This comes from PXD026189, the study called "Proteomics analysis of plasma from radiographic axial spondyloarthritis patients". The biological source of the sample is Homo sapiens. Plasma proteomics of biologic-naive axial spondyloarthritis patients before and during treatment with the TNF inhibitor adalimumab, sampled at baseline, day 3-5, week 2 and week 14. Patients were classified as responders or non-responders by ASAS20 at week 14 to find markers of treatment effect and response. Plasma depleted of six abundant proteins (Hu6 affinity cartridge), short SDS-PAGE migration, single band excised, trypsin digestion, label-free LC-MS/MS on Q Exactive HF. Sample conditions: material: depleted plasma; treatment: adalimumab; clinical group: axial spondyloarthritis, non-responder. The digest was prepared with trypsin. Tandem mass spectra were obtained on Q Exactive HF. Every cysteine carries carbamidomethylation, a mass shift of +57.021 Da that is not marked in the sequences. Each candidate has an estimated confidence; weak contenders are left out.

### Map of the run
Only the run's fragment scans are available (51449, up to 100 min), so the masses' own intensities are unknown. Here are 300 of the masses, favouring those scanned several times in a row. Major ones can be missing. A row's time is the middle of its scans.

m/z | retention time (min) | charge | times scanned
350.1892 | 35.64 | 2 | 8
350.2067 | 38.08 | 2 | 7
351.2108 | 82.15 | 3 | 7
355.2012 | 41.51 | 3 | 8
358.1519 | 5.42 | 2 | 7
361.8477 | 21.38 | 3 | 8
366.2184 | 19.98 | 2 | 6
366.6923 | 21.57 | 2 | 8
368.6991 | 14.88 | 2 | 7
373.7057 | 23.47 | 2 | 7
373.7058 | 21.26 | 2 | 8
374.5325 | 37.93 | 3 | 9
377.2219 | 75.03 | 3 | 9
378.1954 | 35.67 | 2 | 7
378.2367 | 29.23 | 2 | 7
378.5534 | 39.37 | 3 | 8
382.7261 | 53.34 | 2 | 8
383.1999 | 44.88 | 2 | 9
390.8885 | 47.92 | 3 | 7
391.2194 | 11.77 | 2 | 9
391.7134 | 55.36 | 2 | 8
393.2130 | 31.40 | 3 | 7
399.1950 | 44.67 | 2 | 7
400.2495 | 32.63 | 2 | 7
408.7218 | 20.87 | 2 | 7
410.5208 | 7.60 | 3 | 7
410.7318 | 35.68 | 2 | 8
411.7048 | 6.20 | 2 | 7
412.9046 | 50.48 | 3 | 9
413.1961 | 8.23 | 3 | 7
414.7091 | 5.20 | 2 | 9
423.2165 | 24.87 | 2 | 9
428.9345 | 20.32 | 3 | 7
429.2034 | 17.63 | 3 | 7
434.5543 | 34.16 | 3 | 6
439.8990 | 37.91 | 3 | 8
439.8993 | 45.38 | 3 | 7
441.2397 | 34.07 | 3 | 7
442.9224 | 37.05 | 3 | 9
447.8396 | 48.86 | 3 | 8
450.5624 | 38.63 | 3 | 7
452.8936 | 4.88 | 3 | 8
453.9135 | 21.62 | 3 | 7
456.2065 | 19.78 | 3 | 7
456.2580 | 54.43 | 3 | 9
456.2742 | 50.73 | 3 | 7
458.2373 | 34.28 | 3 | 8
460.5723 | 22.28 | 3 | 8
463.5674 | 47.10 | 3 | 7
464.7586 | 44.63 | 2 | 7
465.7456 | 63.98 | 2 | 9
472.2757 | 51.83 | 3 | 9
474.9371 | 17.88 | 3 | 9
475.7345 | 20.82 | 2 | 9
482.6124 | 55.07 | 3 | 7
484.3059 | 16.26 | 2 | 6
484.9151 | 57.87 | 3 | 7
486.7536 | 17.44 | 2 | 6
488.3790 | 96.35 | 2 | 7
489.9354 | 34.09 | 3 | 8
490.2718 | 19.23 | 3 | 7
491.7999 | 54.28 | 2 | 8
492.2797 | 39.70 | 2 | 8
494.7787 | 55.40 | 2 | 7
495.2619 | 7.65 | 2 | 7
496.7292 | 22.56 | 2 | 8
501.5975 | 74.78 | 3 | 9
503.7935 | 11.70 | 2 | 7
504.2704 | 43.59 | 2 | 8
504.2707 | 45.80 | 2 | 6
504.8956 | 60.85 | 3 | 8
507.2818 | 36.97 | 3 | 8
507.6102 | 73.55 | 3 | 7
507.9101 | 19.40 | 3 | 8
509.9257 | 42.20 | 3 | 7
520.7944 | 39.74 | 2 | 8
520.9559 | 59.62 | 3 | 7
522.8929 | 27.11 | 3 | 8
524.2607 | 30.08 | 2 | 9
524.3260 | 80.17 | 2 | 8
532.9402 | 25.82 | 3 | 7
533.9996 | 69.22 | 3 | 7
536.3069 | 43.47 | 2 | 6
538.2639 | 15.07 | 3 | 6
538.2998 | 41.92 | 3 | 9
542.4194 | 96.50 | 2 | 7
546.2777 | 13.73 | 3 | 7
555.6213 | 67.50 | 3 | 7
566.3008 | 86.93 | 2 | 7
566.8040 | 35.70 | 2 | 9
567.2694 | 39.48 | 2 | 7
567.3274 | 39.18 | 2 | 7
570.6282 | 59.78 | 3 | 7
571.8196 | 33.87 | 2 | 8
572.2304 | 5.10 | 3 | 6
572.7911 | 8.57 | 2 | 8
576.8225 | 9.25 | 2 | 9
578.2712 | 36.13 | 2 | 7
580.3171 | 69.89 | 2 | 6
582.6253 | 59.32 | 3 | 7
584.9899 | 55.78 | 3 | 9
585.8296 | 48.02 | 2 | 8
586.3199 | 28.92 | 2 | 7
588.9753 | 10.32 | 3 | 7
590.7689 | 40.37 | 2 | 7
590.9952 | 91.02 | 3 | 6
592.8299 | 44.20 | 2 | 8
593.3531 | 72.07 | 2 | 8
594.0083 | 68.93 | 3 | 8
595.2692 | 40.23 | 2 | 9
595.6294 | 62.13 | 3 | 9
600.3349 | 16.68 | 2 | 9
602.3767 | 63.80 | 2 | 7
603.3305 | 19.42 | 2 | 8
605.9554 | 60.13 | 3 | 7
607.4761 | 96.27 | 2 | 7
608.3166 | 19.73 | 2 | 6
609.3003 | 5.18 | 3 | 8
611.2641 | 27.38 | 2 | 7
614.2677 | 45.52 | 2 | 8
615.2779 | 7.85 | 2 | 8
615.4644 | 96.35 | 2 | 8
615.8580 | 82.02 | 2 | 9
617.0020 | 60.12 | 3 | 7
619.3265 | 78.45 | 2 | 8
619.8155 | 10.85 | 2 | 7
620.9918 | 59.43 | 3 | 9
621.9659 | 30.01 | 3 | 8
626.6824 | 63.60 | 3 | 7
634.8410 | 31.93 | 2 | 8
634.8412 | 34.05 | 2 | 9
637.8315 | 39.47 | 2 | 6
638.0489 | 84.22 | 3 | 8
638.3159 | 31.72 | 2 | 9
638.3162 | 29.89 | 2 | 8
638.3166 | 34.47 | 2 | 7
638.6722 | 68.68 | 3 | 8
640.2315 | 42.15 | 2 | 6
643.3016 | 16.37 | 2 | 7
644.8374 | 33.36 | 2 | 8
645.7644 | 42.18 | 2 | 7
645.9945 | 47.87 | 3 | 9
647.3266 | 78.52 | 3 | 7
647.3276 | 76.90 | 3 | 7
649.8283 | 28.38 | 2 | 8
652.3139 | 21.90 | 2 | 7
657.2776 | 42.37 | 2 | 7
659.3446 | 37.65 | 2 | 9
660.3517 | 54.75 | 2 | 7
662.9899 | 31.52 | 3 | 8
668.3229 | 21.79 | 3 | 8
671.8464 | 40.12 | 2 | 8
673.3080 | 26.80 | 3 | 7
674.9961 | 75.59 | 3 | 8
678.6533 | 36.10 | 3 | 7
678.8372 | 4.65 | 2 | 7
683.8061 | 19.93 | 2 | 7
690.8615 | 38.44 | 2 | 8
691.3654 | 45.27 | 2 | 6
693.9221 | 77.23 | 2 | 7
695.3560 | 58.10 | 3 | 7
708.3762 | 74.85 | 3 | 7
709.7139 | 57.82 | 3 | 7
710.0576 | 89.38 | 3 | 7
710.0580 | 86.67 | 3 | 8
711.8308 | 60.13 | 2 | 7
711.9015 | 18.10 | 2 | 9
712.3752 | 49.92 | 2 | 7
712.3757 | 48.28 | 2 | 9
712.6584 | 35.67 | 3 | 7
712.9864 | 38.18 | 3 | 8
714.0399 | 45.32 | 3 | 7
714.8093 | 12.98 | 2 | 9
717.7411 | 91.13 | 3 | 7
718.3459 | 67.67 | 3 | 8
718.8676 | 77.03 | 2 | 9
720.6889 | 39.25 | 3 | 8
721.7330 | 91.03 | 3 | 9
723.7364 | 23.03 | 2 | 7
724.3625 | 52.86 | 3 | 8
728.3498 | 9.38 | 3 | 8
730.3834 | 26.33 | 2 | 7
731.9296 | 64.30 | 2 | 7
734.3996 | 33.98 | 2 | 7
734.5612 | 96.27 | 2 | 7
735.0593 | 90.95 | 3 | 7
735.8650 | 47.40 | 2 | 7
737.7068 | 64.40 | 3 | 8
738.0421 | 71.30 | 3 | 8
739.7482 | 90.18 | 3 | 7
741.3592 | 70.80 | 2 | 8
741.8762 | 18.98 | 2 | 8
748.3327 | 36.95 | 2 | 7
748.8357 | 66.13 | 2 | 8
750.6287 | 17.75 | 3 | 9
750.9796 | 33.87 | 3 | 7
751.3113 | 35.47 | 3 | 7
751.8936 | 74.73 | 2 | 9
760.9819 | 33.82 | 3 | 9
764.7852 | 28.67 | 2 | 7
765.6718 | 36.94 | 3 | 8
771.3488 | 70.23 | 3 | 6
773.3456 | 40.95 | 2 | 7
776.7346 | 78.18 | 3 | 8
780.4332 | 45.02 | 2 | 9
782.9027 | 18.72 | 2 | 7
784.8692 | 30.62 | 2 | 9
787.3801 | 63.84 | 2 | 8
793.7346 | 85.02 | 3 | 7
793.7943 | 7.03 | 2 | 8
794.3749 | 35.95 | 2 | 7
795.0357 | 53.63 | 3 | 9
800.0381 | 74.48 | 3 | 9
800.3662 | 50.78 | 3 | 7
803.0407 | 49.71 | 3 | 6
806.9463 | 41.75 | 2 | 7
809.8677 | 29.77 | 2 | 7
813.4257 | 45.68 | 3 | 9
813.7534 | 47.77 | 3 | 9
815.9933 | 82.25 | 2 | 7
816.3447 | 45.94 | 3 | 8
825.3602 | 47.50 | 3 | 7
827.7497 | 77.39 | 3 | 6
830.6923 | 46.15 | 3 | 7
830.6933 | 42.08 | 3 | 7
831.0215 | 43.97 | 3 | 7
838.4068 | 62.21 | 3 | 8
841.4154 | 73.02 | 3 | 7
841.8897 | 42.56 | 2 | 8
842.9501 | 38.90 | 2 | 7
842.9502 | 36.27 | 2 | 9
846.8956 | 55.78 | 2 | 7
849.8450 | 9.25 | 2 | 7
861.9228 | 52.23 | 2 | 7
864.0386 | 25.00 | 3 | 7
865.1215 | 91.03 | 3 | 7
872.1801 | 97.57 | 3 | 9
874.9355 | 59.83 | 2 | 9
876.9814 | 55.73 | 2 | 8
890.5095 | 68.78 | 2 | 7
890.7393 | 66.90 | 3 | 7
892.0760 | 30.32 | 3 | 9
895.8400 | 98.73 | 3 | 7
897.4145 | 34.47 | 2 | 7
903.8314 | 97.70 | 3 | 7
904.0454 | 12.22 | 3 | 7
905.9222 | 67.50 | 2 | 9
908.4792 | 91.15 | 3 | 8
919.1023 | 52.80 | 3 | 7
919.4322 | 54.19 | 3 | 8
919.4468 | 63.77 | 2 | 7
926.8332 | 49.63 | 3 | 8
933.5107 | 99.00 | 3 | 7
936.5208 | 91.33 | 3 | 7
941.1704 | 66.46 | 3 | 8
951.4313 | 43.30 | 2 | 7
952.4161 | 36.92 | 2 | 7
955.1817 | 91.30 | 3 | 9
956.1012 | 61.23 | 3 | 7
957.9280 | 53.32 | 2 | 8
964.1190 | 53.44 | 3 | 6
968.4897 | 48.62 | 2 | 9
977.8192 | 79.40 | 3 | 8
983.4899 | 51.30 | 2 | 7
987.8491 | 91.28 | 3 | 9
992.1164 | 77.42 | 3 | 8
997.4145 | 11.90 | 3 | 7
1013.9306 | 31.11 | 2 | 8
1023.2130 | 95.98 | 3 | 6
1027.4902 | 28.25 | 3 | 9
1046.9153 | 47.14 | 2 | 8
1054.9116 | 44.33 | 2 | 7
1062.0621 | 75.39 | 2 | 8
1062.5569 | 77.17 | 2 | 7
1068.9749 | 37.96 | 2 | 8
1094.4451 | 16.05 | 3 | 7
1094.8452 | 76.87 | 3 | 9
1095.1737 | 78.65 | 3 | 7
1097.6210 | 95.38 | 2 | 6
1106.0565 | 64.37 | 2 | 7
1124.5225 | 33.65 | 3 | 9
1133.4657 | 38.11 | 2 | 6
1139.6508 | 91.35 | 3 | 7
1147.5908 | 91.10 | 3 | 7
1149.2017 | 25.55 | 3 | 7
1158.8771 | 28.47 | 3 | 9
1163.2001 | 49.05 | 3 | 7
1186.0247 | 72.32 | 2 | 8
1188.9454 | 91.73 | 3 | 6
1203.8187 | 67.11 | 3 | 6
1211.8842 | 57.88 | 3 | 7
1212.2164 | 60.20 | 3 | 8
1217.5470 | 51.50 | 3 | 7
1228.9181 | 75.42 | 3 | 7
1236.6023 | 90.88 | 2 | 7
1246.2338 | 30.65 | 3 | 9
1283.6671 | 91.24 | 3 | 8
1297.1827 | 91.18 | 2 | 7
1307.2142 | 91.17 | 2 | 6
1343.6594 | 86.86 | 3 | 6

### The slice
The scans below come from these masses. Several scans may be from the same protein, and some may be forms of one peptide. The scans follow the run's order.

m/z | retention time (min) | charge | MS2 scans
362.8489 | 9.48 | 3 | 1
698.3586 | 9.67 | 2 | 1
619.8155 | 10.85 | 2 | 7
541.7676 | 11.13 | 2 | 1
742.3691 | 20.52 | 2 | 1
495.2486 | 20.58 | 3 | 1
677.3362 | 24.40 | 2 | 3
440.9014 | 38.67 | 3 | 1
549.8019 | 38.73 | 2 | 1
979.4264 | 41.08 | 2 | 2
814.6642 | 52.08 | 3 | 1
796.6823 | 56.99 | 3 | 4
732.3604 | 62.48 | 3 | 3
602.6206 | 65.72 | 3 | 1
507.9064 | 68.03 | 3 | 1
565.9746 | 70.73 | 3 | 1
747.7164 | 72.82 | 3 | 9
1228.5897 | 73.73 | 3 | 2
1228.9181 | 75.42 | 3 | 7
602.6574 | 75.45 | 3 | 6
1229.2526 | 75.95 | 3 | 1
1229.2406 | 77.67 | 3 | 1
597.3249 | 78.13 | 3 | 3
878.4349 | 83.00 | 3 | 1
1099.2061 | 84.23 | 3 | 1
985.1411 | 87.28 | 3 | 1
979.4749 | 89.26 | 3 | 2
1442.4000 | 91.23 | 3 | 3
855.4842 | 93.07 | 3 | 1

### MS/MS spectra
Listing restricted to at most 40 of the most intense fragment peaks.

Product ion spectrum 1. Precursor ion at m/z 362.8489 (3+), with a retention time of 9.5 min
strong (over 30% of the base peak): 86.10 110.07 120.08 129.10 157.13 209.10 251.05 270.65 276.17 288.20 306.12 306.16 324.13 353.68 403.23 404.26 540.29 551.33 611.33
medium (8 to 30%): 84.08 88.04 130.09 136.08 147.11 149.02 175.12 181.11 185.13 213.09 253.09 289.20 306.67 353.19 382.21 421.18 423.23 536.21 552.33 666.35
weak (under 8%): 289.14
Suggested sequence: HADPDFTRK (very strong)
From: Inter-alpha-trypsin inhibitor heavy chain H2 (ITIH2, P19823)
Ion assignments: 84.08 [immonium K-NH3]; 88.04 [immonium D]; 110.07 [immonium H]; 120.08 [immonium F]; 129.10 [y1-H2O]; 130.09 [y1-NH3]; 147.11 [y1]; 181.11 [a2]; 209.10 [b2]; 276.17 [y4++]; 306.12 [b3-H2O]; 324.13 [b3]; 382.21 [y6++]; 404.26 [y3]; 421.18 [b4]; 536.21 [b5]; 551.33 [y4]; 666.35 [y5]

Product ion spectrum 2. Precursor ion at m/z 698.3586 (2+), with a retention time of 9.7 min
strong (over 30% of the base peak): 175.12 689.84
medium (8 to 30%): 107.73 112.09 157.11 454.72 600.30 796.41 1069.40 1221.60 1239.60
Suggested sequence: RLSNENHGIAQ[Deamidated]R (weak)
From: Inter-alpha-trypsin inhibitor heavy chain H2 (ITIH2, P19823), if the peptide is right
Ion assignments: 112.09 [immonium R-NH3]; 157.11 [y1-H2O]; 175.12 [y1]; 454.72 [b8++]; 600.30 [b5]; 689.84 [prec-NH3++]; 796.41 [y7]; 1221.60 [b11]; 1239.60 [y11]

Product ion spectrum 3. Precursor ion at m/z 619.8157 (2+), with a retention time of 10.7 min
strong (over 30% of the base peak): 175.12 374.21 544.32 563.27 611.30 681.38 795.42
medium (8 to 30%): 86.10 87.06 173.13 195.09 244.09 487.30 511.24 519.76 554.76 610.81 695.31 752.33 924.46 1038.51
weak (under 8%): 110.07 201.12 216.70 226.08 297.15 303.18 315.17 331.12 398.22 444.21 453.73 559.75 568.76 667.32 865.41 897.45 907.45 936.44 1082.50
Suggested sequence: LSNENHGIAQR (very strong)
From: Inter-alpha-trypsin inhibitor heavy chain H2 (ITIH2, P19823)
Ion assignments: 86.10 [immonium L/I]; 87.06 [immonium N]; 110.07 [immonium H]; 173.13 [a2]; 175.12 [y1]; 195.09 [int(HG)]; 201.12 [b2]; 226.08 [int(NE-H2O)]; 244.09 [int(NE)]; 297.15 [b3-H2O]; 303.18 [y2]; 315.17 [b3]; 331.12 [int(SNE)]; 374.21 [y3]; 398.22 [y7++]; 444.21 [b4]; 453.73 [y8-H2O++]; 487.30 [y4]; 511.24 [y9-NH3++]; 519.76 [y9++]; 544.32 [y5]; 554.76 [y10-NH3++]; 563.27 [y10++]; 610.81 [prec-H2O++]; 611.30 [prec-NH3++]; 667.32 [a6]; 681.38 [y6]; 695.31 [b6]; 752.33 [b7]; 795.42 [y7]; 865.41 [b8]; 907.45 [y8-NH3]; 924.46 [y8]; 936.44 [b9]; 1038.51 [y9]

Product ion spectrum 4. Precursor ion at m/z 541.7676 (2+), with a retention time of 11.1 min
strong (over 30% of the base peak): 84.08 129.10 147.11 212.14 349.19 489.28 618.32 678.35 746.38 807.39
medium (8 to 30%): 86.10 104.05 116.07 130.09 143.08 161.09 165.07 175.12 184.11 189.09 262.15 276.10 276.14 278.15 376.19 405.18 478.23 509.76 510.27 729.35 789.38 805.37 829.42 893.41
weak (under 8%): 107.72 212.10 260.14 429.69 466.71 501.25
Suggested sequence: M[Oxidation]KQ[Deamidated]TVEAMK (very strong)
From: Inter-alpha-trypsin inhibitor heavy chain H2 (ITIH2, P19823)
Ion assignments: 84.08 [immonium K-NH3]; 104.05 [immonium M]; 129.10 [y1-H2O]; 130.09 [y1-NH3]; 147.11 [y1]; 212.14 [b2-CH4SO]; 260.14 [y2-H2O]; 276.14 [b2]; 278.15 [y2]; 349.19 [y3]; 405.18 [b3]; 478.23 [y4]; 509.76 [prec-CH4SO++]; 678.35 [y6]; 789.38 [y7-H2O]; 805.37 [b7]; 807.39 [y7]

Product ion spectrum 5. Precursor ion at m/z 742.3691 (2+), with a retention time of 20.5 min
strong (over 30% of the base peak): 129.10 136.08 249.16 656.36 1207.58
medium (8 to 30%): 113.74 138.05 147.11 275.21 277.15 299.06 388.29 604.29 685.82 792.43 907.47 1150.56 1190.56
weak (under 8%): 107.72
Suggested sequence: IYGNQ[Deamidated]DTSSQ[Deamidated]LKK (moderate); or IYGN[Deamidated]QDTSSQ[Deamidated]LKK (very weak)
Localization is not certain.
From: Inter-alpha-trypsin inhibitor heavy chain H2 (ITIH2, P19823)
Ion assignments (first sequence): 129.10 [y1-H2O]; 136.08 [immonium Y]; 147.11 [y1]; 249.16 [a2]; 275.21 [y2]; 277.15 [b2]; 388.29 [y3]; 604.29 [y11++]; 685.82 [y12++]; 907.47 [y8]; 1150.56 [y10]; 1190.56 [y11-NH3]; 1207.58 [y11]

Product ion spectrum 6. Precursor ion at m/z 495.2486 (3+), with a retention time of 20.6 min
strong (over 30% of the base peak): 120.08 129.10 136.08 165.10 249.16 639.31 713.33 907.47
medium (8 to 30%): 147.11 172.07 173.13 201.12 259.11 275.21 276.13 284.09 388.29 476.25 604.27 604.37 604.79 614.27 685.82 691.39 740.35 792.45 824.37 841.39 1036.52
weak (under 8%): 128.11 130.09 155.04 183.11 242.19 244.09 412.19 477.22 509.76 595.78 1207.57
Suggested sequence: IYGNQ[Deamidated]DTSSQ[Deamidated]LKK (moderate); or IYGN[Deamidated]QDTSSQ[Deamidated]LKK (very weak)
Localization is not certain.
From: Inter-alpha-trypsin inhibitor heavy chain H2 (ITIH2, P19823)
Ion assignments (first sequence): 129.10 [y1-H2O]; 130.09 [y1-NH3]; 136.08 [immonium Y]; 147.11 [y1]; 249.16 [a2]; 275.21 [y2]; 388.29 [y3]; 509.76 [y9-H2O++]; 595.78 [y11-NH3++]; 604.37 [y5]; 685.82 [y12++]; 691.39 [y6]; 792.45 [y7]; 907.47 [y8]; 1036.52 [y9]; 1207.57 [y11]

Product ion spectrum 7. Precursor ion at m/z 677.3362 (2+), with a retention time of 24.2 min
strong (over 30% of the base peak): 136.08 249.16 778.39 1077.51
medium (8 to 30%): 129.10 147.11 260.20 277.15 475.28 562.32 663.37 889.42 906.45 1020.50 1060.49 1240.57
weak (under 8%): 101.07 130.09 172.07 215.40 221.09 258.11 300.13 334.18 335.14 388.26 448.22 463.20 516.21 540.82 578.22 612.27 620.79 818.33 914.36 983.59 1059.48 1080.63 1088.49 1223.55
Suggested sequence: IYGNQDTSSQLK (very strong)
From: Inter-alpha-trypsin inhibitor heavy chain H2 (ITIH2, P19823)
Ion assignments: 101.07 [immonium Q]; 129.10 [y1-H2O]; 130.09 [y1-NH3]; 136.08 [immonium Y]; 147.11 [y1]; 172.07 [int(GN)]; 221.09 [int(YG)]; 249.16 [a2]; 260.20 [y2]; 277.15 [b2]; 300.13 [int(GNQ)]; 334.18 [b3]; 335.14 [int(YGN)]; 388.26 [y3]; 448.22 [b4]; 475.28 [y4]; 562.32 [y5]; 620.79 [y11++]; 663.37 [y6]; 778.39 [y7]; 889.42 [y8-NH3]; 906.45 [y8]; 1020.50 [y9]; 1060.49 [y10-NH3]; 1077.51 [y10]; 1223.55 [y11-NH3]; 1240.57 [y11]

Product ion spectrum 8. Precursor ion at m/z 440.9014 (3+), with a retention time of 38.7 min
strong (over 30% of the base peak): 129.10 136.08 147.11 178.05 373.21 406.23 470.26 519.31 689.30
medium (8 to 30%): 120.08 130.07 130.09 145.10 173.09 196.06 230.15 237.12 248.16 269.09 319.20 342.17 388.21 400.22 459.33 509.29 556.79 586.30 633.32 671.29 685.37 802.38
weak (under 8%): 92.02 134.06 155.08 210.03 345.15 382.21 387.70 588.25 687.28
Suggested sequence: TW[Oxidation]RNDLISATK (moderate)
From: Inter-alpha-trypsin inhibitor heavy chain H2 (ITIH2, P19823), if the peptide is right
Ion assignments: 129.10 [y1-H2O]; 130.09 [y1-NH3]; 147.11 [y1]; 230.15 [y2-H2O]; 248.16 [y2]; 319.20 [y3]; 345.15 [b5++]; 373.21 [int(ISAT)]; 388.21 [y4-H2O]; 406.23 [y4]; 509.29 [y9++]; 519.31 [y5]; 588.25 [int(W[Oxidation]RND)]; 671.29 [b5-H2O]; 689.30 [b5]; 802.38 [b6]

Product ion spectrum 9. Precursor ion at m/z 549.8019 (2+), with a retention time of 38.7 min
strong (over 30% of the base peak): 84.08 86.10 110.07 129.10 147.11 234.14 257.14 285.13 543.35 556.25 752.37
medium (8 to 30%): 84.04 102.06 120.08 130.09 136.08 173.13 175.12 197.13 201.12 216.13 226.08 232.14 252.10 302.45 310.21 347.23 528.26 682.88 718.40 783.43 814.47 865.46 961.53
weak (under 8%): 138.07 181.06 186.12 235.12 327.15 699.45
Suggested sequence: HFDGVPVISK (very strong)
From: Inter-alpha-trypsin inhibitor heavy chain H2 (ITIH2, P19823)
Ion assignments: 84.08 [immonium K-NH3]; 86.10 [immonium L/I]; 110.07 [immonium H]; 120.08 [immonium F]; 129.10 [y1-H2O]; 130.09 [y1-NH3]; 147.11 [y1]; 173.13 [int(IS-CO)]; 197.13 [int(VP)]; 201.12 [int(IS)]; 216.13 [y2-H2O]; 234.14 [y2]; 257.14 [a2]; 285.13 [b2]; 310.21 [int(PVI)]; 327.15 [b6++]; 347.23 [y3]; 528.26 [a5]; 543.35 [y5]; 556.25 [b5]; 699.45 [y7]; 752.37 [b7]; 814.47 [y8]; 865.46 [b8]; 961.53 [y9]

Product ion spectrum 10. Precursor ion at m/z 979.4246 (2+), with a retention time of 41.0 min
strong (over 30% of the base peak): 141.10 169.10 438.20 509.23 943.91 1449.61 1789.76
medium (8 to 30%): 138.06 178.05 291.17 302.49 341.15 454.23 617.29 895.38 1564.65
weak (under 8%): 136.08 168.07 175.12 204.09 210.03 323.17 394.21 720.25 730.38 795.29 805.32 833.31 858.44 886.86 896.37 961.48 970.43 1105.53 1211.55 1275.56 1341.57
Suggested sequence: APPQDPSCCSGALYYGSK (very strong)
From: Inter-alpha-trypsin inhibitor heavy chain H2 (ITIH2, P19823)
Ion assignments: 136.08 [immonium Y]; 141.10 [a2]; 169.10 [b2]; 291.17 [y3]; 323.17 [int(PPQ)]; 341.15 [int(PQD)]; 394.21 [b4]; 438.20 [int(PPQD)]; 454.23 [y4]; 509.23 [b5]; 617.29 [y5]; 730.38 [y6]; 858.44 [y8]; 886.86 [y16-NH3++]; 895.38 [y16++]; 943.91 [y17++]; 970.43 [prec-H2O++]; 1341.57 [b13]; 1449.61 [y13]; 1564.65 [y14]; 1789.76 [y16]

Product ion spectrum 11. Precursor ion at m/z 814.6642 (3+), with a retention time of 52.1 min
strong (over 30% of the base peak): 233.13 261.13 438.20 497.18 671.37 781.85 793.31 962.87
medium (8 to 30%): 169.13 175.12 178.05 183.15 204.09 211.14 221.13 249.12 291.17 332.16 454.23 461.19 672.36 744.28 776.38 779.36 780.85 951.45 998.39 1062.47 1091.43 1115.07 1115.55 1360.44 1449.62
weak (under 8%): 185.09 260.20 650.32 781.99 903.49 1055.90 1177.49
Suggested sequence: M[Oxidation]LADAPPQDPSCCSGALYYGSK with a potassium ion in place of a proton (+37.956 Da); the site is not settled (weak)
From: Inter-alpha-trypsin inhibitor heavy chain H2 (ITIH2, P19823), if the peptide is right
Ion assignments: 233.13 [a2]; 261.13 [b2]; 291.17 [y3]; 332.16 [b3]; 454.23 [y4]; 962.87 [y17++]; 998.39 [y18++]; 1055.90 [y19++]; 1091.43 [y20++]; 1449.62 [y13]

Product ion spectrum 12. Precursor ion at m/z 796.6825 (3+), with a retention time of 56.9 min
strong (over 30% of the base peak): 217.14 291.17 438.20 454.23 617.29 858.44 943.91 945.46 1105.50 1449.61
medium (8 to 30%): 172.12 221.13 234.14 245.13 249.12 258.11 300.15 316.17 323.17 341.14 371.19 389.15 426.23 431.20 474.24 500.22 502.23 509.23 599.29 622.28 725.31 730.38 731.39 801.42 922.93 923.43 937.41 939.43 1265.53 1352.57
Relative to scan 10, the neutral mass is about 430.19 Da heavier. The peaks in common include that scan's y3, y4, y5, y6, y8, y13 and y17++. Moved by the same mass: that scan's b2 to 599.29 (b6 here), b5 to 939.43 (b9 here).
Suggested sequence: MLADAPPQDPSCCSGALYYGSK (very strong)
From: Inter-alpha-trypsin inhibitor heavy chain H2 (ITIH2, P19823)
Ion assignments: 217.14 [a2]; 234.14 [y2]; 245.13 [b2]; 258.11 [int(ADA)]; 291.17 [y3]; 300.15 [int(LAD)]; 316.17 [b3]; 323.17 [int(PPQ)]; 341.14 [int(PQD)]; 371.19 [int(LADA)]; 431.20 [b4]; 438.20 [int(PPQD)]; 454.23 [y4]; 474.24 [a5]; 502.23 [b5]; 599.29 [b6]; 617.29 [y5]; 622.28 [int(PPQDPS)]; 725.31 [y13++]; 730.38 [y6]; 801.42 [y7]; 858.44 [y8]; 939.43 [b9]; 943.91 [y17++]; 945.46 [y9]; 1105.50 [y10]; 1265.53 [y11]; 1352.57 [y12]; 1449.61 [y13]

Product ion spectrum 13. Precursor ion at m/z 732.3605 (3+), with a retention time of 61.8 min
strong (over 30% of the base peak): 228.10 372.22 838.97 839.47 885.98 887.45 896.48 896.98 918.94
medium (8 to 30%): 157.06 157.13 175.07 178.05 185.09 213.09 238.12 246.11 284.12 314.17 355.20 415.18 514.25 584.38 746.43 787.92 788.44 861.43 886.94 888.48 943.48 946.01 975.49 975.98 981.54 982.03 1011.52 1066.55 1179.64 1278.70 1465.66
Suggested sequence: SSALDM[Oxidation]ENFRTEVN[Deamidated]VLPGAK (weak); or SSALDM[Oxidation]EN[Deamidated]FRTEVNVLPGAK (very weak)
Localization is not certain.
From: Inter-alpha-trypsin inhibitor heavy chain H2 (ITIH2, P19823)
Ion assignments (first sequence): 157.06 [b2-H2O]; 175.07 [b2]; 228.10 [b3-H2O]; 246.11 [b3]; 314.17 [int(VN[Deamidated]V)]; 355.20 [y4-NH3]; 372.22 [y4]; 584.38 [y6]; 787.92 [y14++]; 861.43 [y15++]; 886.94 [y16-CH4SO++]; 887.45 [y16-CH4SO++ isotope]; 918.94 [y16++]; 943.48 [y17-CH4SO++]; 975.49 [y17++]

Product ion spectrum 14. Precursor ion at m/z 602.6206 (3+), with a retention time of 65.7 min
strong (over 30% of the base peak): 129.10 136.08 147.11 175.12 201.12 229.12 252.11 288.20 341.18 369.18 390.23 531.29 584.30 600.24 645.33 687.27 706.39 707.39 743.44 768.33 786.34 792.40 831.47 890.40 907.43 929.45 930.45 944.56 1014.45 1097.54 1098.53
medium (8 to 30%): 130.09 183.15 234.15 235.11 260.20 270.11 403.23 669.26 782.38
Suggested sequence: AEDHFSVIDFNQN[Deamidated]IR (very strong)
From: Inter-alpha-trypsin inhibitor heavy chain H2 (ITIH2, P19823)
Ion assignments: 175.12 [y1]; 201.12 [int(ID-CO)]; 229.12 [int(ID)]; 235.11 [int(FS)]; 288.20 [y2]; 403.23 [y3]; 531.29 [y4]; 600.24 [b5]; 645.33 [y5]; 669.26 [b6-H2O]; 687.27 [b6]; 768.33 [b7-H2O]; 786.34 [b7]; 792.40 [y6]; 890.40 [y7-NH3]; 907.43 [y7]; 1014.45 [b9]

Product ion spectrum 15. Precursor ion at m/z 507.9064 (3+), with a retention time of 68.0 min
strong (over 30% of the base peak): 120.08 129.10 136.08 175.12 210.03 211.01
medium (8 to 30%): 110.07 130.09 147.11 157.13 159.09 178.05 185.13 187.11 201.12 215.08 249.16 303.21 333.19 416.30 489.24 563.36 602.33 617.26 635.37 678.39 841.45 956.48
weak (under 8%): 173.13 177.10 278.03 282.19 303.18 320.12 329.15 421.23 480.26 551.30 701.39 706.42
Suggested sequence: M[Oxidation]GFDVDYDFLKR (very strong)
From: Inter-alpha-trypsin inhibitor heavy chain H2 (ITIH2, P19823)
Ion assignments: 120.08 [immonium F]; 136.08 [immonium Y]; 175.12 [y1]; 282.19 [y4++]; 303.21 [y2]; 320.12 [int(GFD)]; 416.30 [y3]; 421.23 [y6++]; 563.36 [y4]; 617.26 [b6-CH4SO]; 678.39 [y5]; 841.45 [y6]; 956.48 [y7]

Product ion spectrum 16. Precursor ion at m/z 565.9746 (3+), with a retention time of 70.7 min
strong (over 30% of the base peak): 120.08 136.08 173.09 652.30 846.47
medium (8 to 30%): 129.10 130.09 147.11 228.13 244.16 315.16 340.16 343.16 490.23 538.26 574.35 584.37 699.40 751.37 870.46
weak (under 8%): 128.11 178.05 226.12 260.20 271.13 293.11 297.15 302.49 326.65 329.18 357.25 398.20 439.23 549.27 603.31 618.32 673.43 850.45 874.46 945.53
Suggested sequence: SPQPQNVVFDVQIPK (very strong)
From: Inter-alpha-trypsin inhibitor heavy chain H2 (ITIH2, P19823)
Ion assignments: 120.08 [immonium F]; 129.10 [y1-H2O]; 130.09 [y1-NH3]; 147.11 [y1]; 226.12 [int(PQ)]; 228.13 [int(VQ)]; 244.16 [y2]; 340.16 [int(PQN)]; 343.16 [int(DVQ)]; 357.25 [y3]; 439.23 [int(PQNV)]; 490.23 [int(FDVQ)]; 538.26 [b5]; 584.37 [y5]; 652.30 [b6]; 699.40 [y6]; 751.37 [b7]; 846.47 [y7]; 850.45 [b8]; 945.53 [y8]

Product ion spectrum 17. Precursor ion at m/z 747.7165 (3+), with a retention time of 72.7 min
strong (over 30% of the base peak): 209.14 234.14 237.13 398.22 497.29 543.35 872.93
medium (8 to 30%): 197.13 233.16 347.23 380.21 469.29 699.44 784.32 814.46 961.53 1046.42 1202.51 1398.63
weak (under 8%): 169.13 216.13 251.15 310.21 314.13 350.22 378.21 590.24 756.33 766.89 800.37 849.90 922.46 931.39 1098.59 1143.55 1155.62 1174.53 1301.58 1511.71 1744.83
Compared with scan 9, this peptide measures about 1142.54 Da heavier. Recurring here: scan 9's y2, y3, y5, y7, y8 and y9.
Suggested sequence: FLHVPDTFEGHFDGVPVISK (very strong)
From: Inter-alpha-trypsin inhibitor heavy chain H2 (ITIH2, P19823)
Ion assignments: 169.13 [int(VP-CO)]; 197.13 [int(VP)]; 209.14 [int(HV-CO)]; 216.13 [y2-H2O]; 233.16 [a2]; 234.14 [y2]; 237.13 [int(HV)]; 251.15 [int(LH)]; 310.21 [int(PVI)]; 314.13 [int(PDT)]; 347.23 [y3]; 350.22 [y7++]; 380.21 [b3-H2O]; 398.22 [b3]; 469.29 [a4]; 497.29 [b4]; 543.35 [y5]; 590.24 [int(PDTFE)]; 699.44 [y7]; 766.89 [y14++]; 800.37 [b14++]; 814.46 [y8]; 849.90 [b15++]; 872.93 [y16++]; 922.46 [y17++]; 961.53 [y9]; 1098.59 [y10]; 1143.55 [b10]; 1155.62 [y11]; 1744.83 [y16]

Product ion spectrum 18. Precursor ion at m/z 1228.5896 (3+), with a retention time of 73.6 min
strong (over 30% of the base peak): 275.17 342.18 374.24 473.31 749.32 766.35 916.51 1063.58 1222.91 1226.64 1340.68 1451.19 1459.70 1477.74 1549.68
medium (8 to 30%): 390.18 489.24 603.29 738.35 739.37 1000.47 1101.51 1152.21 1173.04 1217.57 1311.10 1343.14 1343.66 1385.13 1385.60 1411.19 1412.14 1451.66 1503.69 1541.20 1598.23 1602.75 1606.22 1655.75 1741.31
Suggested sequence: NVQFNYPHTSVTDVTQNNFHNYFGGSEIVVAGK (very strong)
From: Inter-alpha-trypsin inhibitor heavy chain H2 (ITIH2, P19823)
Ion assignments: 275.17 [y3]; 342.18 [b3]; 374.24 [y4]; 390.18 [int(QFN)]; 473.31 [y5]; 489.24 [b4]; 603.29 [b5]; 739.37 [y14++]; 749.32 [b6-NH3]; 766.35 [b6]; 916.51 [y10]; 1000.47 [b8]; 1063.58 [y11]; 1101.51 [b9]; 1222.91 [prec-NH3+++]; 1226.64 [y12]; 1311.10 [b22++]; 1340.68 [y13]; 1411.19 [y26++]; 1451.19 [y27-NH3++]; 1459.70 [y27++]; 1477.74 [y14]; 1503.69 [b13]; 1549.68 [b27++]; 1602.75 [b14]; 1606.22 [b28++]; 1655.75 [b29++]

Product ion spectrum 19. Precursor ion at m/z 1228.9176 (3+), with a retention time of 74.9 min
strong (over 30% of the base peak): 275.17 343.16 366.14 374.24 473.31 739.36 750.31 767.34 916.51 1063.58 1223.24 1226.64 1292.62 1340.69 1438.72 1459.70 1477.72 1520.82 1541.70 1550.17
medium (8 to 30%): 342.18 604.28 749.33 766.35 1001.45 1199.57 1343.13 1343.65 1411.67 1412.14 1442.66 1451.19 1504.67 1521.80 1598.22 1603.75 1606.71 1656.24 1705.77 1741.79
Suggested sequence: N[Deamidated]VQFNYPHTSVTDVTQNNFHNYFGGSEIVVAGK (very weak); or NVQ[Deamidated]FNYPHTSVTDVTQNNFHNYFGGSEIVVAGK (very weak); or NVQFN[Deamidated]YPHTSVTDVTQNNFHNYFGGSEIVVAGK (very weak)
Localization is not certain.
From: Inter-alpha-trypsin inhibitor heavy chain H2 (ITIH2, P19823), if the peptide is right
Ion assignments (first sequence): 275.17 [y3]; 343.16 [b3]; 374.24 [y4]; 473.31 [y5]; 604.28 [b5]; 739.36 [y14++]; 749.33 [b6-H2O]; 750.31 [b6-NH3]; 767.34 [b6]; 916.51 [y10]; 1001.45 [b8]; 1063.58 [y11]; 1223.24 [prec-NH3+++]; 1226.64 [y12]; 1340.69 [y13]; 1451.19 [y27-NH3++]; 1459.70 [y27++]; 1477.72 [y14]; 1504.67 [b13]; 1541.70 [b27-NH3++]; 1550.17 [b27++]; 1598.22 [b28-NH3++]; 1603.75 [b14]; 1606.71 [b28++]; 1656.24 [b29++]; 1705.77 [b30++]

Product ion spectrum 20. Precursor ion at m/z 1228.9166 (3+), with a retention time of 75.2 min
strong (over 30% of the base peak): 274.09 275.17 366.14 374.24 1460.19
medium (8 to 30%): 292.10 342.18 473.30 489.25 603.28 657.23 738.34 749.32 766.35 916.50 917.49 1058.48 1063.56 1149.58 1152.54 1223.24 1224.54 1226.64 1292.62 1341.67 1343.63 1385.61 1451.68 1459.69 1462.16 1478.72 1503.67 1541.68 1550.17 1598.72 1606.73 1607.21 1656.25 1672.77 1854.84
Compared with scan 18, the neutral mass is about 0.98 Da heavier. Recurring here: that scan's b5, b6, b13, y3, y4, y5, y10 and y12. Moved by the same mass, divided by the ion's charge: scan 18's b27++ to 1550.17, b28++ to 1606.73, b29++ to 1656.25, y13 to 1341.67, y14 to 1478.72.
Suggested sequence: NVQFNYPHTSVTDVTQNNFHN[Deamidated]YFGGSEIVVAGK (strong)
From: Inter-alpha-trypsin inhibitor heavy chain H2 (ITIH2, P19823)
Ion assignments: 275.17 [y3]; 342.18 [b3]; 374.24 [y4]; 473.30 [y5]; 489.25 [b4]; 603.28 [b5]; 749.32 [b6-NH3]; 766.35 [b6]; 916.50 [y10]; 1223.24 [prec-NH3+++]; 1226.64 [y12]; 1292.62 [y24++]; 1341.67 [y13]; 1451.68 [y27-NH3++]; 1460.19 [y27++]; 1478.72 [y14]; 1503.67 [b13]; 1541.68 [b27-NH3++]; 1550.17 [b27++]; 1598.72 [y29++]; 1606.73 [b28++]; 1656.25 [b29++]

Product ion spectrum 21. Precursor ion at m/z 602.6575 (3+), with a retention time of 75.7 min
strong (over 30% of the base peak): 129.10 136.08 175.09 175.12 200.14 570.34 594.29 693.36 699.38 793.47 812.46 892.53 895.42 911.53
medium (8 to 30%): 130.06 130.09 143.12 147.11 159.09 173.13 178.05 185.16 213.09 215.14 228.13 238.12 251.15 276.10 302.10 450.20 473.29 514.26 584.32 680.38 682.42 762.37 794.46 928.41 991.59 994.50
Suggested sequence: HLEVDVW[Oxidation]VIEPQGLR (strong)
From: Inter-alpha-trypsin inhibitor heavy chain H2 (ITIH2, P19823)
Ion assignments: 159.09 [immonium W]; 175.12 [y1]; 251.15 [b2]; 473.29 [y4]; 570.34 [y5]; 594.29 [b5]; 693.36 [b6]; 699.38 [y6]; 794.46 [y7-H2O]; 812.46 [y7]; 911.53 [y8]; 994.50 [b8]

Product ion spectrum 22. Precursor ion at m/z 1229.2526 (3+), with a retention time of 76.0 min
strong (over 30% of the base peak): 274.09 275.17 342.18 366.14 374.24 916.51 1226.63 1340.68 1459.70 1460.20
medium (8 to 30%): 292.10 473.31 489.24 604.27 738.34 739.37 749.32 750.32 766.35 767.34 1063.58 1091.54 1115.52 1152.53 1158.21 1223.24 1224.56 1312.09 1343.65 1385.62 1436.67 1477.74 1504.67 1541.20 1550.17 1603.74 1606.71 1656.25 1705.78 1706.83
Suggested sequence: NVQFN[Deamidated]YPHTSVTDVTQNNFHNYFGGSEIVVAGK selected as M+1 (strong)
From: Inter-alpha-trypsin inhibitor heavy chain H2 (ITIH2, P19823)
Ion assignments: 275.17 [y3]; 342.18 [b3]; 374.24 [y4]; 473.31 [y5]; 489.24 [b4]; 604.27 [b5]; 739.37 [y14++]; 749.32 [b6-H2O]; 750.32 [b6-NH3]; 767.34 [b6]; 916.51 [y10]; 1063.58 [y11]; 1223.24 [prec-NH3+++]; 1226.63 [y12]; 1340.68 [y13]; 1459.70 [y27++]; 1460.20 [y27++ isotope]; 1477.74 [y14]; 1504.67 [b13]; 1550.17 [b27++]; 1603.74 [b14]; 1606.71 [b28++]; 1656.25 [b29++]; 1705.78 [b30++]

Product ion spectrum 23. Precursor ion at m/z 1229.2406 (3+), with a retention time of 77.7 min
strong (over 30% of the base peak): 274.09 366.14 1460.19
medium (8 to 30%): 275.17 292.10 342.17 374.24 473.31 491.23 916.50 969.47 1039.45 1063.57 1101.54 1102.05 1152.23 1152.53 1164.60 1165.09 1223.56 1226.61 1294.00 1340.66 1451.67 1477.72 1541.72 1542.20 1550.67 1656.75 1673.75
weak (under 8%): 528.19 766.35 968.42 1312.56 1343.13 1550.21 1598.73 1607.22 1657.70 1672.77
Suggested sequence: NVQFN[Deamidated]YPHTSVTDVTQ[Deamidated]NNFHNYFGGSEIVVAGK (very weak); or NVQFN[Deamidated]YPHTSVTDVTQN[Deamidated]NFHNYFGGSEIVVAGK (very weak); or NVQFN[Deamidated]YPHTSVTDVTQNN[Deamidated]FHNYFGGSEIVVAGK (very weak); or NVQFNYPHTSVTDVTQ[Deamidated]NNFHNYFGGSEIVVAGK selected as M+1 (very weak)
From: Inter-alpha-trypsin inhibitor heavy chain H2 (ITIH2, P19823), if the peptide is right
Ion assignments (first sequence): 275.17 [y3]; 342.17 [b3]; 374.24 [y4]; 473.31 [y5]; 916.50 [y10]; 1063.57 [y11]; 1223.56 [prec-NH3+++]; 1226.61 [y12]; 1340.66 [y13]; 1343.13 [y25++]; 1451.67 [y27-NH3++]; 1460.19 [y27++]; 1477.72 [y14]; 1541.72 [y28++]; 1550.67 [b27++]; 1607.22 [b28++]; 1656.75 [b29++]; 1672.77 [y30++]

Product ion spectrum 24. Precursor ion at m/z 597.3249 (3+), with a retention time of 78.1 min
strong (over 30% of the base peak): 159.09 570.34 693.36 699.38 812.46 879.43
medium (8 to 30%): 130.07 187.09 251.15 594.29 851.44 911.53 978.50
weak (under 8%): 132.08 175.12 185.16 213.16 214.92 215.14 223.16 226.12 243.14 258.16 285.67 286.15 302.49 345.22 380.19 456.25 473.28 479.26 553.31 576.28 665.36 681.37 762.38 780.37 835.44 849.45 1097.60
Compared with scan 21, the neutral mass is about 16.00 Da lighter. The peaks in common include scan 21's b5, b6, y1, y4, y5, y6, y7 and y8. Shifted by that mass: that scan's b8 to 978.50.
Suggested sequence: HLEVDVWVIEPQGLR (very strong)
From: Inter-alpha-trypsin inhibitor heavy chain H2 (ITIH2, P19823)
Ion assignments: 159.09 [immonium W]; 175.12 [y1]; 185.16 [int(VI-CO)]; 213.16 [int(VI)]; 215.14 [int(LE-CO)]; 223.16 [a2]; 226.12 [int(PQ)]; 243.14 [int(LE)]; 251.15 [b2]; 258.16 [int(VW-CO)]; 285.67 [y5++]; 286.15 [int(VW)]; 345.22 [y3]; 380.19 [b3]; 456.25 [y4-NH3]; 473.28 [y4]; 479.26 [b4]; 553.31 [y5-NH3]; 570.34 [y5]; 576.28 [b5-H2O]; 594.29 [b5]; 665.36 [a6]; 681.37 [y6-H2O]; 693.36 [b6]; 699.38 [y6]; 812.46 [y7]; 851.44 [a7]; 879.43 [b7]; 911.53 [y8]; 978.50 [b8]; 1097.60 [y9]

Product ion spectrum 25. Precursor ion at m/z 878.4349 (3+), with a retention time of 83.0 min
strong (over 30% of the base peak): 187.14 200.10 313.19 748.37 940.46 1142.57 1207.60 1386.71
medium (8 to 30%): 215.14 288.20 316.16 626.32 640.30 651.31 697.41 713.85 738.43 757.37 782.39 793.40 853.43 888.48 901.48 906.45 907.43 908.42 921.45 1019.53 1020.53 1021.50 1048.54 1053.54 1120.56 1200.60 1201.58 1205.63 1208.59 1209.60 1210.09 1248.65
Suggested sequence: TILDDLRAEDHFSVIDFNQ[Deamidated]N[Deamidated]IR (weak); or TILDDLRAEDHFSVIDFN[Deamidated]QN[Deamidated]IR (very weak); or TILDDLRAEDHFSVIDFN[Deamidated]Q[Deamidated]NIR (very weak)
Localization is not certain.
From: Inter-alpha-trypsin inhibitor heavy chain H2 (ITIH2, P19823), if the peptide is right
Ion assignments (first sequence): 187.14 [a2]; 215.14 [b2]; 288.20 [y2]; 713.85 [b12++]; 748.37 [b13-H2O++]; 757.37 [b13++]; 908.42 [y7]; 1021.50 [y8]; 1120.56 [y9]; 1142.57 [b10]; 1201.58 [y20-NH3++]; 1207.60 [y10]; 1210.09 [y20++]

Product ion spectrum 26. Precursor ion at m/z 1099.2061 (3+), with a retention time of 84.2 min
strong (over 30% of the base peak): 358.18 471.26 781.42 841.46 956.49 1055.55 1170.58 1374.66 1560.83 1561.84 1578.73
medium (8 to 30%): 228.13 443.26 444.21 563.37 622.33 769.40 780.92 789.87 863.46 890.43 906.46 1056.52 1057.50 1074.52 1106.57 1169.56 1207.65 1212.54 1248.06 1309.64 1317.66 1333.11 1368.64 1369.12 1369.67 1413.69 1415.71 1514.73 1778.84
Suggested sequence: NVKENIQDN[Deamidated]ISLFSLGM[Oxidation]GFDVDYDFLKR selected as M+1 (weak); or NVKEN[Deamidated]IQDNISLFSLGM[Oxidation]GFDVDYDFLKR selected as M+1 (weak)
From: Inter-alpha-trypsin inhibitor heavy chain H2 (ITIH2, P19823), if the peptide is right
Ion assignments (first sequence): 471.26 [b4]; 563.37 [y4]; 789.87 [y13++]; 841.46 [y6]; 956.49 [y7]; 1055.55 [y8]; 1169.56 [b10]; 1170.58 [y9]; 1317.66 [y10]; 1369.67 [b12]; 1374.66 [y11]; 1514.73 [y13-CH4SO]; 1578.73 [y13]; 1778.84 [y15]

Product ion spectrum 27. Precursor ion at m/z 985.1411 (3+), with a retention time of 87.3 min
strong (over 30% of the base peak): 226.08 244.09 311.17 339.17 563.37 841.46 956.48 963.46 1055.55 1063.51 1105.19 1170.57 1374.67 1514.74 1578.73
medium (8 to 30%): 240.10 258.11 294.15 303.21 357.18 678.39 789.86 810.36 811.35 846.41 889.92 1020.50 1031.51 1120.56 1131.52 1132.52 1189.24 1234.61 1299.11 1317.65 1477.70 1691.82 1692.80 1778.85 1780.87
Suggested sequence: ENIQ[Deamidated]DNISLFSLGM[Oxidation]GFDVDYDFLKR (weak); or ENIQDNISLFSLGM[Oxidation]GFDVDYDFLKR selected as M+1 (weak); or ENIQDN[Deamidated]ISLFSLGM[Oxidation]GFDVDYDFLKR (very weak)
From: Inter-alpha-trypsin inhibitor heavy chain H2 (ITIH2, P19823)
Ion assignments (first sequence): 226.08 [b2-H2O]; 244.09 [b2]; 303.21 [y2]; 339.17 [b3-H2O]; 357.18 [b3]; 563.37 [y4]; 678.39 [y5]; 789.86 [y13++]; 810.36 [b7-H2O]; 811.35 [b7-NH3]; 841.46 [y6]; 846.41 [y14++]; 889.92 [y15++]; 956.48 [y7]; 963.46 [y16++]; 1031.51 [y18-CH4SO++]; 1055.55 [y8]; 1063.51 [y18++]; 1170.57 [y9]; 1234.61 [y21++]; 1299.11 [y22++]; 1317.65 [y10]; 1374.67 [y11]; 1514.74 [y13-CH4SO]; 1578.73 [y13]; 1691.82 [y14]; 1778.85 [y15]

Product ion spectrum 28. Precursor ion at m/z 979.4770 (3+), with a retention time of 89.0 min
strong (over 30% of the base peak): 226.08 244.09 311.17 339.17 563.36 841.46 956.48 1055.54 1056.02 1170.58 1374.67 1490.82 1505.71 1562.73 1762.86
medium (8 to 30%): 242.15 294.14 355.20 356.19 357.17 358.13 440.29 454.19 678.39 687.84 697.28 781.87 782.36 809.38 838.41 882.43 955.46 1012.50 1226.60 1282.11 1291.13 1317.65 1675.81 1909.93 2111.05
Relative to scan 15, this peptide measures about 1414.71 Da heavier. The peaks in common include that scan's y4, y5, y6 and y7.
Suggested sequence: ENIQDNISLFSLGMGFDVDYDFLKR (very strong)
From: Inter-alpha-trypsin inhibitor heavy chain H2 (ITIH2, P19823)
Ion assignments: 226.08 [b2-H2O]; 242.15 [int(IQ)]; 244.09 [b2]; 339.17 [b3-H2O]; 356.19 [int(NIQ)]; 357.17 [b3]; 358.13 [int(QDN)]; 563.36 [y4]; 678.39 [y5]; 687.84 [y11++]; 697.28 [b6-NH3]; 781.87 [y13++]; 782.36 [y13++ isotope]; 809.38 [b7-H2O]; 838.41 [y14++]; 841.46 [y6]; 955.46 [y16++]; 956.48 [y7]; 1055.54 [y8]; 1170.58 [y9]; 1226.60 [y21++]; 1282.11 [y22-NH3++]; 1317.65 [y10]; 1374.67 [b12]; 1505.71 [y12]; 1562.73 [b14]; 1675.81 [y14]; 1762.86 [y15]; 1909.93 [y16]

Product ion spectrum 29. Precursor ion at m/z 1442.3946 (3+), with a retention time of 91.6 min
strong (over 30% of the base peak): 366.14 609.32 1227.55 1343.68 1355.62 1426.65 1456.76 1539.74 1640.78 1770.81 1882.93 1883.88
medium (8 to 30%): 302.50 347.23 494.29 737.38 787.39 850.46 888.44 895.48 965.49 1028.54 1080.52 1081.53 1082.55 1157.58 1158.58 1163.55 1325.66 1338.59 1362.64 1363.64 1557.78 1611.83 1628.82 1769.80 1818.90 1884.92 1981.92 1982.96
Suggested sequence: FDPAKLDQIESVITATSANTQLVLETLAQM[Oxidation]DDLQDFLSK (very strong)
From: Inter-alpha-trypsin inhibitor heavy chain H2 (ITIH2, P19823)
Ion assignments: 347.23 [y3]; 494.29 [y4]; 609.32 [y5]; 737.38 [y6]; 787.39 [b7]; 850.46 [y7]; 965.49 [y8]; 1028.54 [b9]; 1080.52 [y9]; 1157.58 [b10]; 1158.58 [b10 isotope]; 1163.55 [y10-CH4SO]; 1227.55 [y10]; 1325.66 [b12-H2O]; 1338.59 [y11-NH3]; 1343.68 [b12]; 1355.62 [y11]; 1362.64 [y12-CH4SO]; 1363.64 [y12-CH4SO isotope]; 1426.65 [y12]; 1456.76 [b13]; 1539.74 [y13]; 1611.83 [b15-NH3]; 1640.78 [y14]; 1769.80 [y15]; 1770.81 [y15 isotope]; 1818.90 [y33-NH3++]; 1882.93 [y16]

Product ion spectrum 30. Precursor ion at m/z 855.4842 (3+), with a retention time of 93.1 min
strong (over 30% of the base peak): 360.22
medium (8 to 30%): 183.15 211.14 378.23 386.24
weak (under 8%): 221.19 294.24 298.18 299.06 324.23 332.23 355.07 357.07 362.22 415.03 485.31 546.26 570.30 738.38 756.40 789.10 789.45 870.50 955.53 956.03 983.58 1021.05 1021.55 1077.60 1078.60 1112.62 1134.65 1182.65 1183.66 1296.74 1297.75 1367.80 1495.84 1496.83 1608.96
Suggested sequence: unknown

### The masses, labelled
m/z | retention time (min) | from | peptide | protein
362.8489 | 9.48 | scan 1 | HADPDFTRK | ITIH2
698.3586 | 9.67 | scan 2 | RLSNENHGIAQ[Deamidated]R (uncertain) | ITIH2, if the peptide is right
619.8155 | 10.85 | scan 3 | LSNENHGIAQR | ITIH2
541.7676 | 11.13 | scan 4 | M[Oxidation]KQ[Deamidated]TVEAMK | ITIH2
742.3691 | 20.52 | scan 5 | IYGNQ[Deamidated]DTSSQ[Deamidated]LKK (site uncertain) | ITIH2
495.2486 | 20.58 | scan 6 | IYGNQ[Deamidated]DTSSQ[Deamidated]LKK (site uncertain) | ITIH2
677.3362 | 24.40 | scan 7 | IYGNQDTSSQLK | ITIH2
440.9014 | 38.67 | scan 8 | TW[Oxidation]RNDLISATK (uncertain) | ITIH2, if the peptide is right
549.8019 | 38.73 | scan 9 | HFDGVPVISK | ITIH2
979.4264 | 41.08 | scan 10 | APPQDPSCCSGALYYGSK | ITIH2
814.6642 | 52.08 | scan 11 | M[Oxidation]LADAPPQDPSCCSGALYYGSK with a potassium ion in place of a proton (+37.956 Da); the site is not settled (only a guess) | ITIH2, if the peptide is right
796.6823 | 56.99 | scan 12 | MLADAPPQDPSCCSGALYYGSK | ITIH2
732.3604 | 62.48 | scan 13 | SSALDM[Oxidation]ENFRTEVN[Deamidated]VLPGAK (site uncertain) | ITIH2
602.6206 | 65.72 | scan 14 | AEDHFSVIDFNQN[Deamidated]IR | ITIH2
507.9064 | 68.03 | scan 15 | M[Oxidation]GFDVDYDFLKR | ITIH2
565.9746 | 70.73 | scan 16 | SPQPQNVVFDVQIPK | ITIH2
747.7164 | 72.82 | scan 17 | FLHVPDTFEGHFDGVPVISK | ITIH2
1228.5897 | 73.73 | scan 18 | NVQFNYPHTSVTDVTQNNFHNYFGGSEIVVAGK | ITIH2
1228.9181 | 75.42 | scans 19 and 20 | NVQFNYPHTSVTDVTQNNFHN[Deamidated]YFGGSEIVVAGK | ITIH2
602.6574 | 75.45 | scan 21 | HLEVDVW[Oxidation]VIEPQGLR | ITIH2
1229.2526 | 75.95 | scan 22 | NVQFN[Deamidated]YPHTSVTDVTQNNFHNYFGGSEIVVAGK selected as M+1 | ITIH2
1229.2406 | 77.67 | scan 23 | NVQFN[Deamidated]YPHTSVTDVTQ[Deamidated]NNFHNYFGGSEIVVAGK (only a guess) | ITIH2, if the peptide is right
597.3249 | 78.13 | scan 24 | HLEVDVWVIEPQGLR | ITIH2
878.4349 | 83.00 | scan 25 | TILDDLRAEDHFSVIDFNQ[Deamidated]N[Deamidated]IR (only a guess) | ITIH2, if the peptide is right
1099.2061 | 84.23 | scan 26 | NVKENIQDN[Deamidated]ISLFSLGM[Oxidation]GFDVDYDFLKR selected as M+1 (only a guess) | ITIH2, if the peptide is right
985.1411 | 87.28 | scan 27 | ENIQ[Deamidated]DNISLFSLGM[Oxidation]GFDVDYDFLKR (modification uncertain) | ITIH2
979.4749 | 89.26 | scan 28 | ENIQDNISLFSLGMGFDVDYDFLKR | ITIH2
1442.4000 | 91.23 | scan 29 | FDPAKLDQIESVITATSANTQLVLETLAQM[Oxidation]DDLQDFLSK | ITIH2
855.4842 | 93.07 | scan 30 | unknown | -

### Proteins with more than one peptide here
- Scans 1, 3, 4, 5, 6, 7, 9, 10, 12, 13, 14, 15, 16, 17, 18, 20, 21, 22, 24, 27, 28 and 29: 17 peptides of Inter-alpha-trypsin inhibitor heavy chain H2 (ITIH2, P19823). These scans cover residues 98-112, 157-176, 208-242, 326-334, 342-356, 440-488, 500-571, 574-582 and 639-660 of its 946 residues. Scans 2, 8, 11, 19, 23, 25 and 26 may belong here too.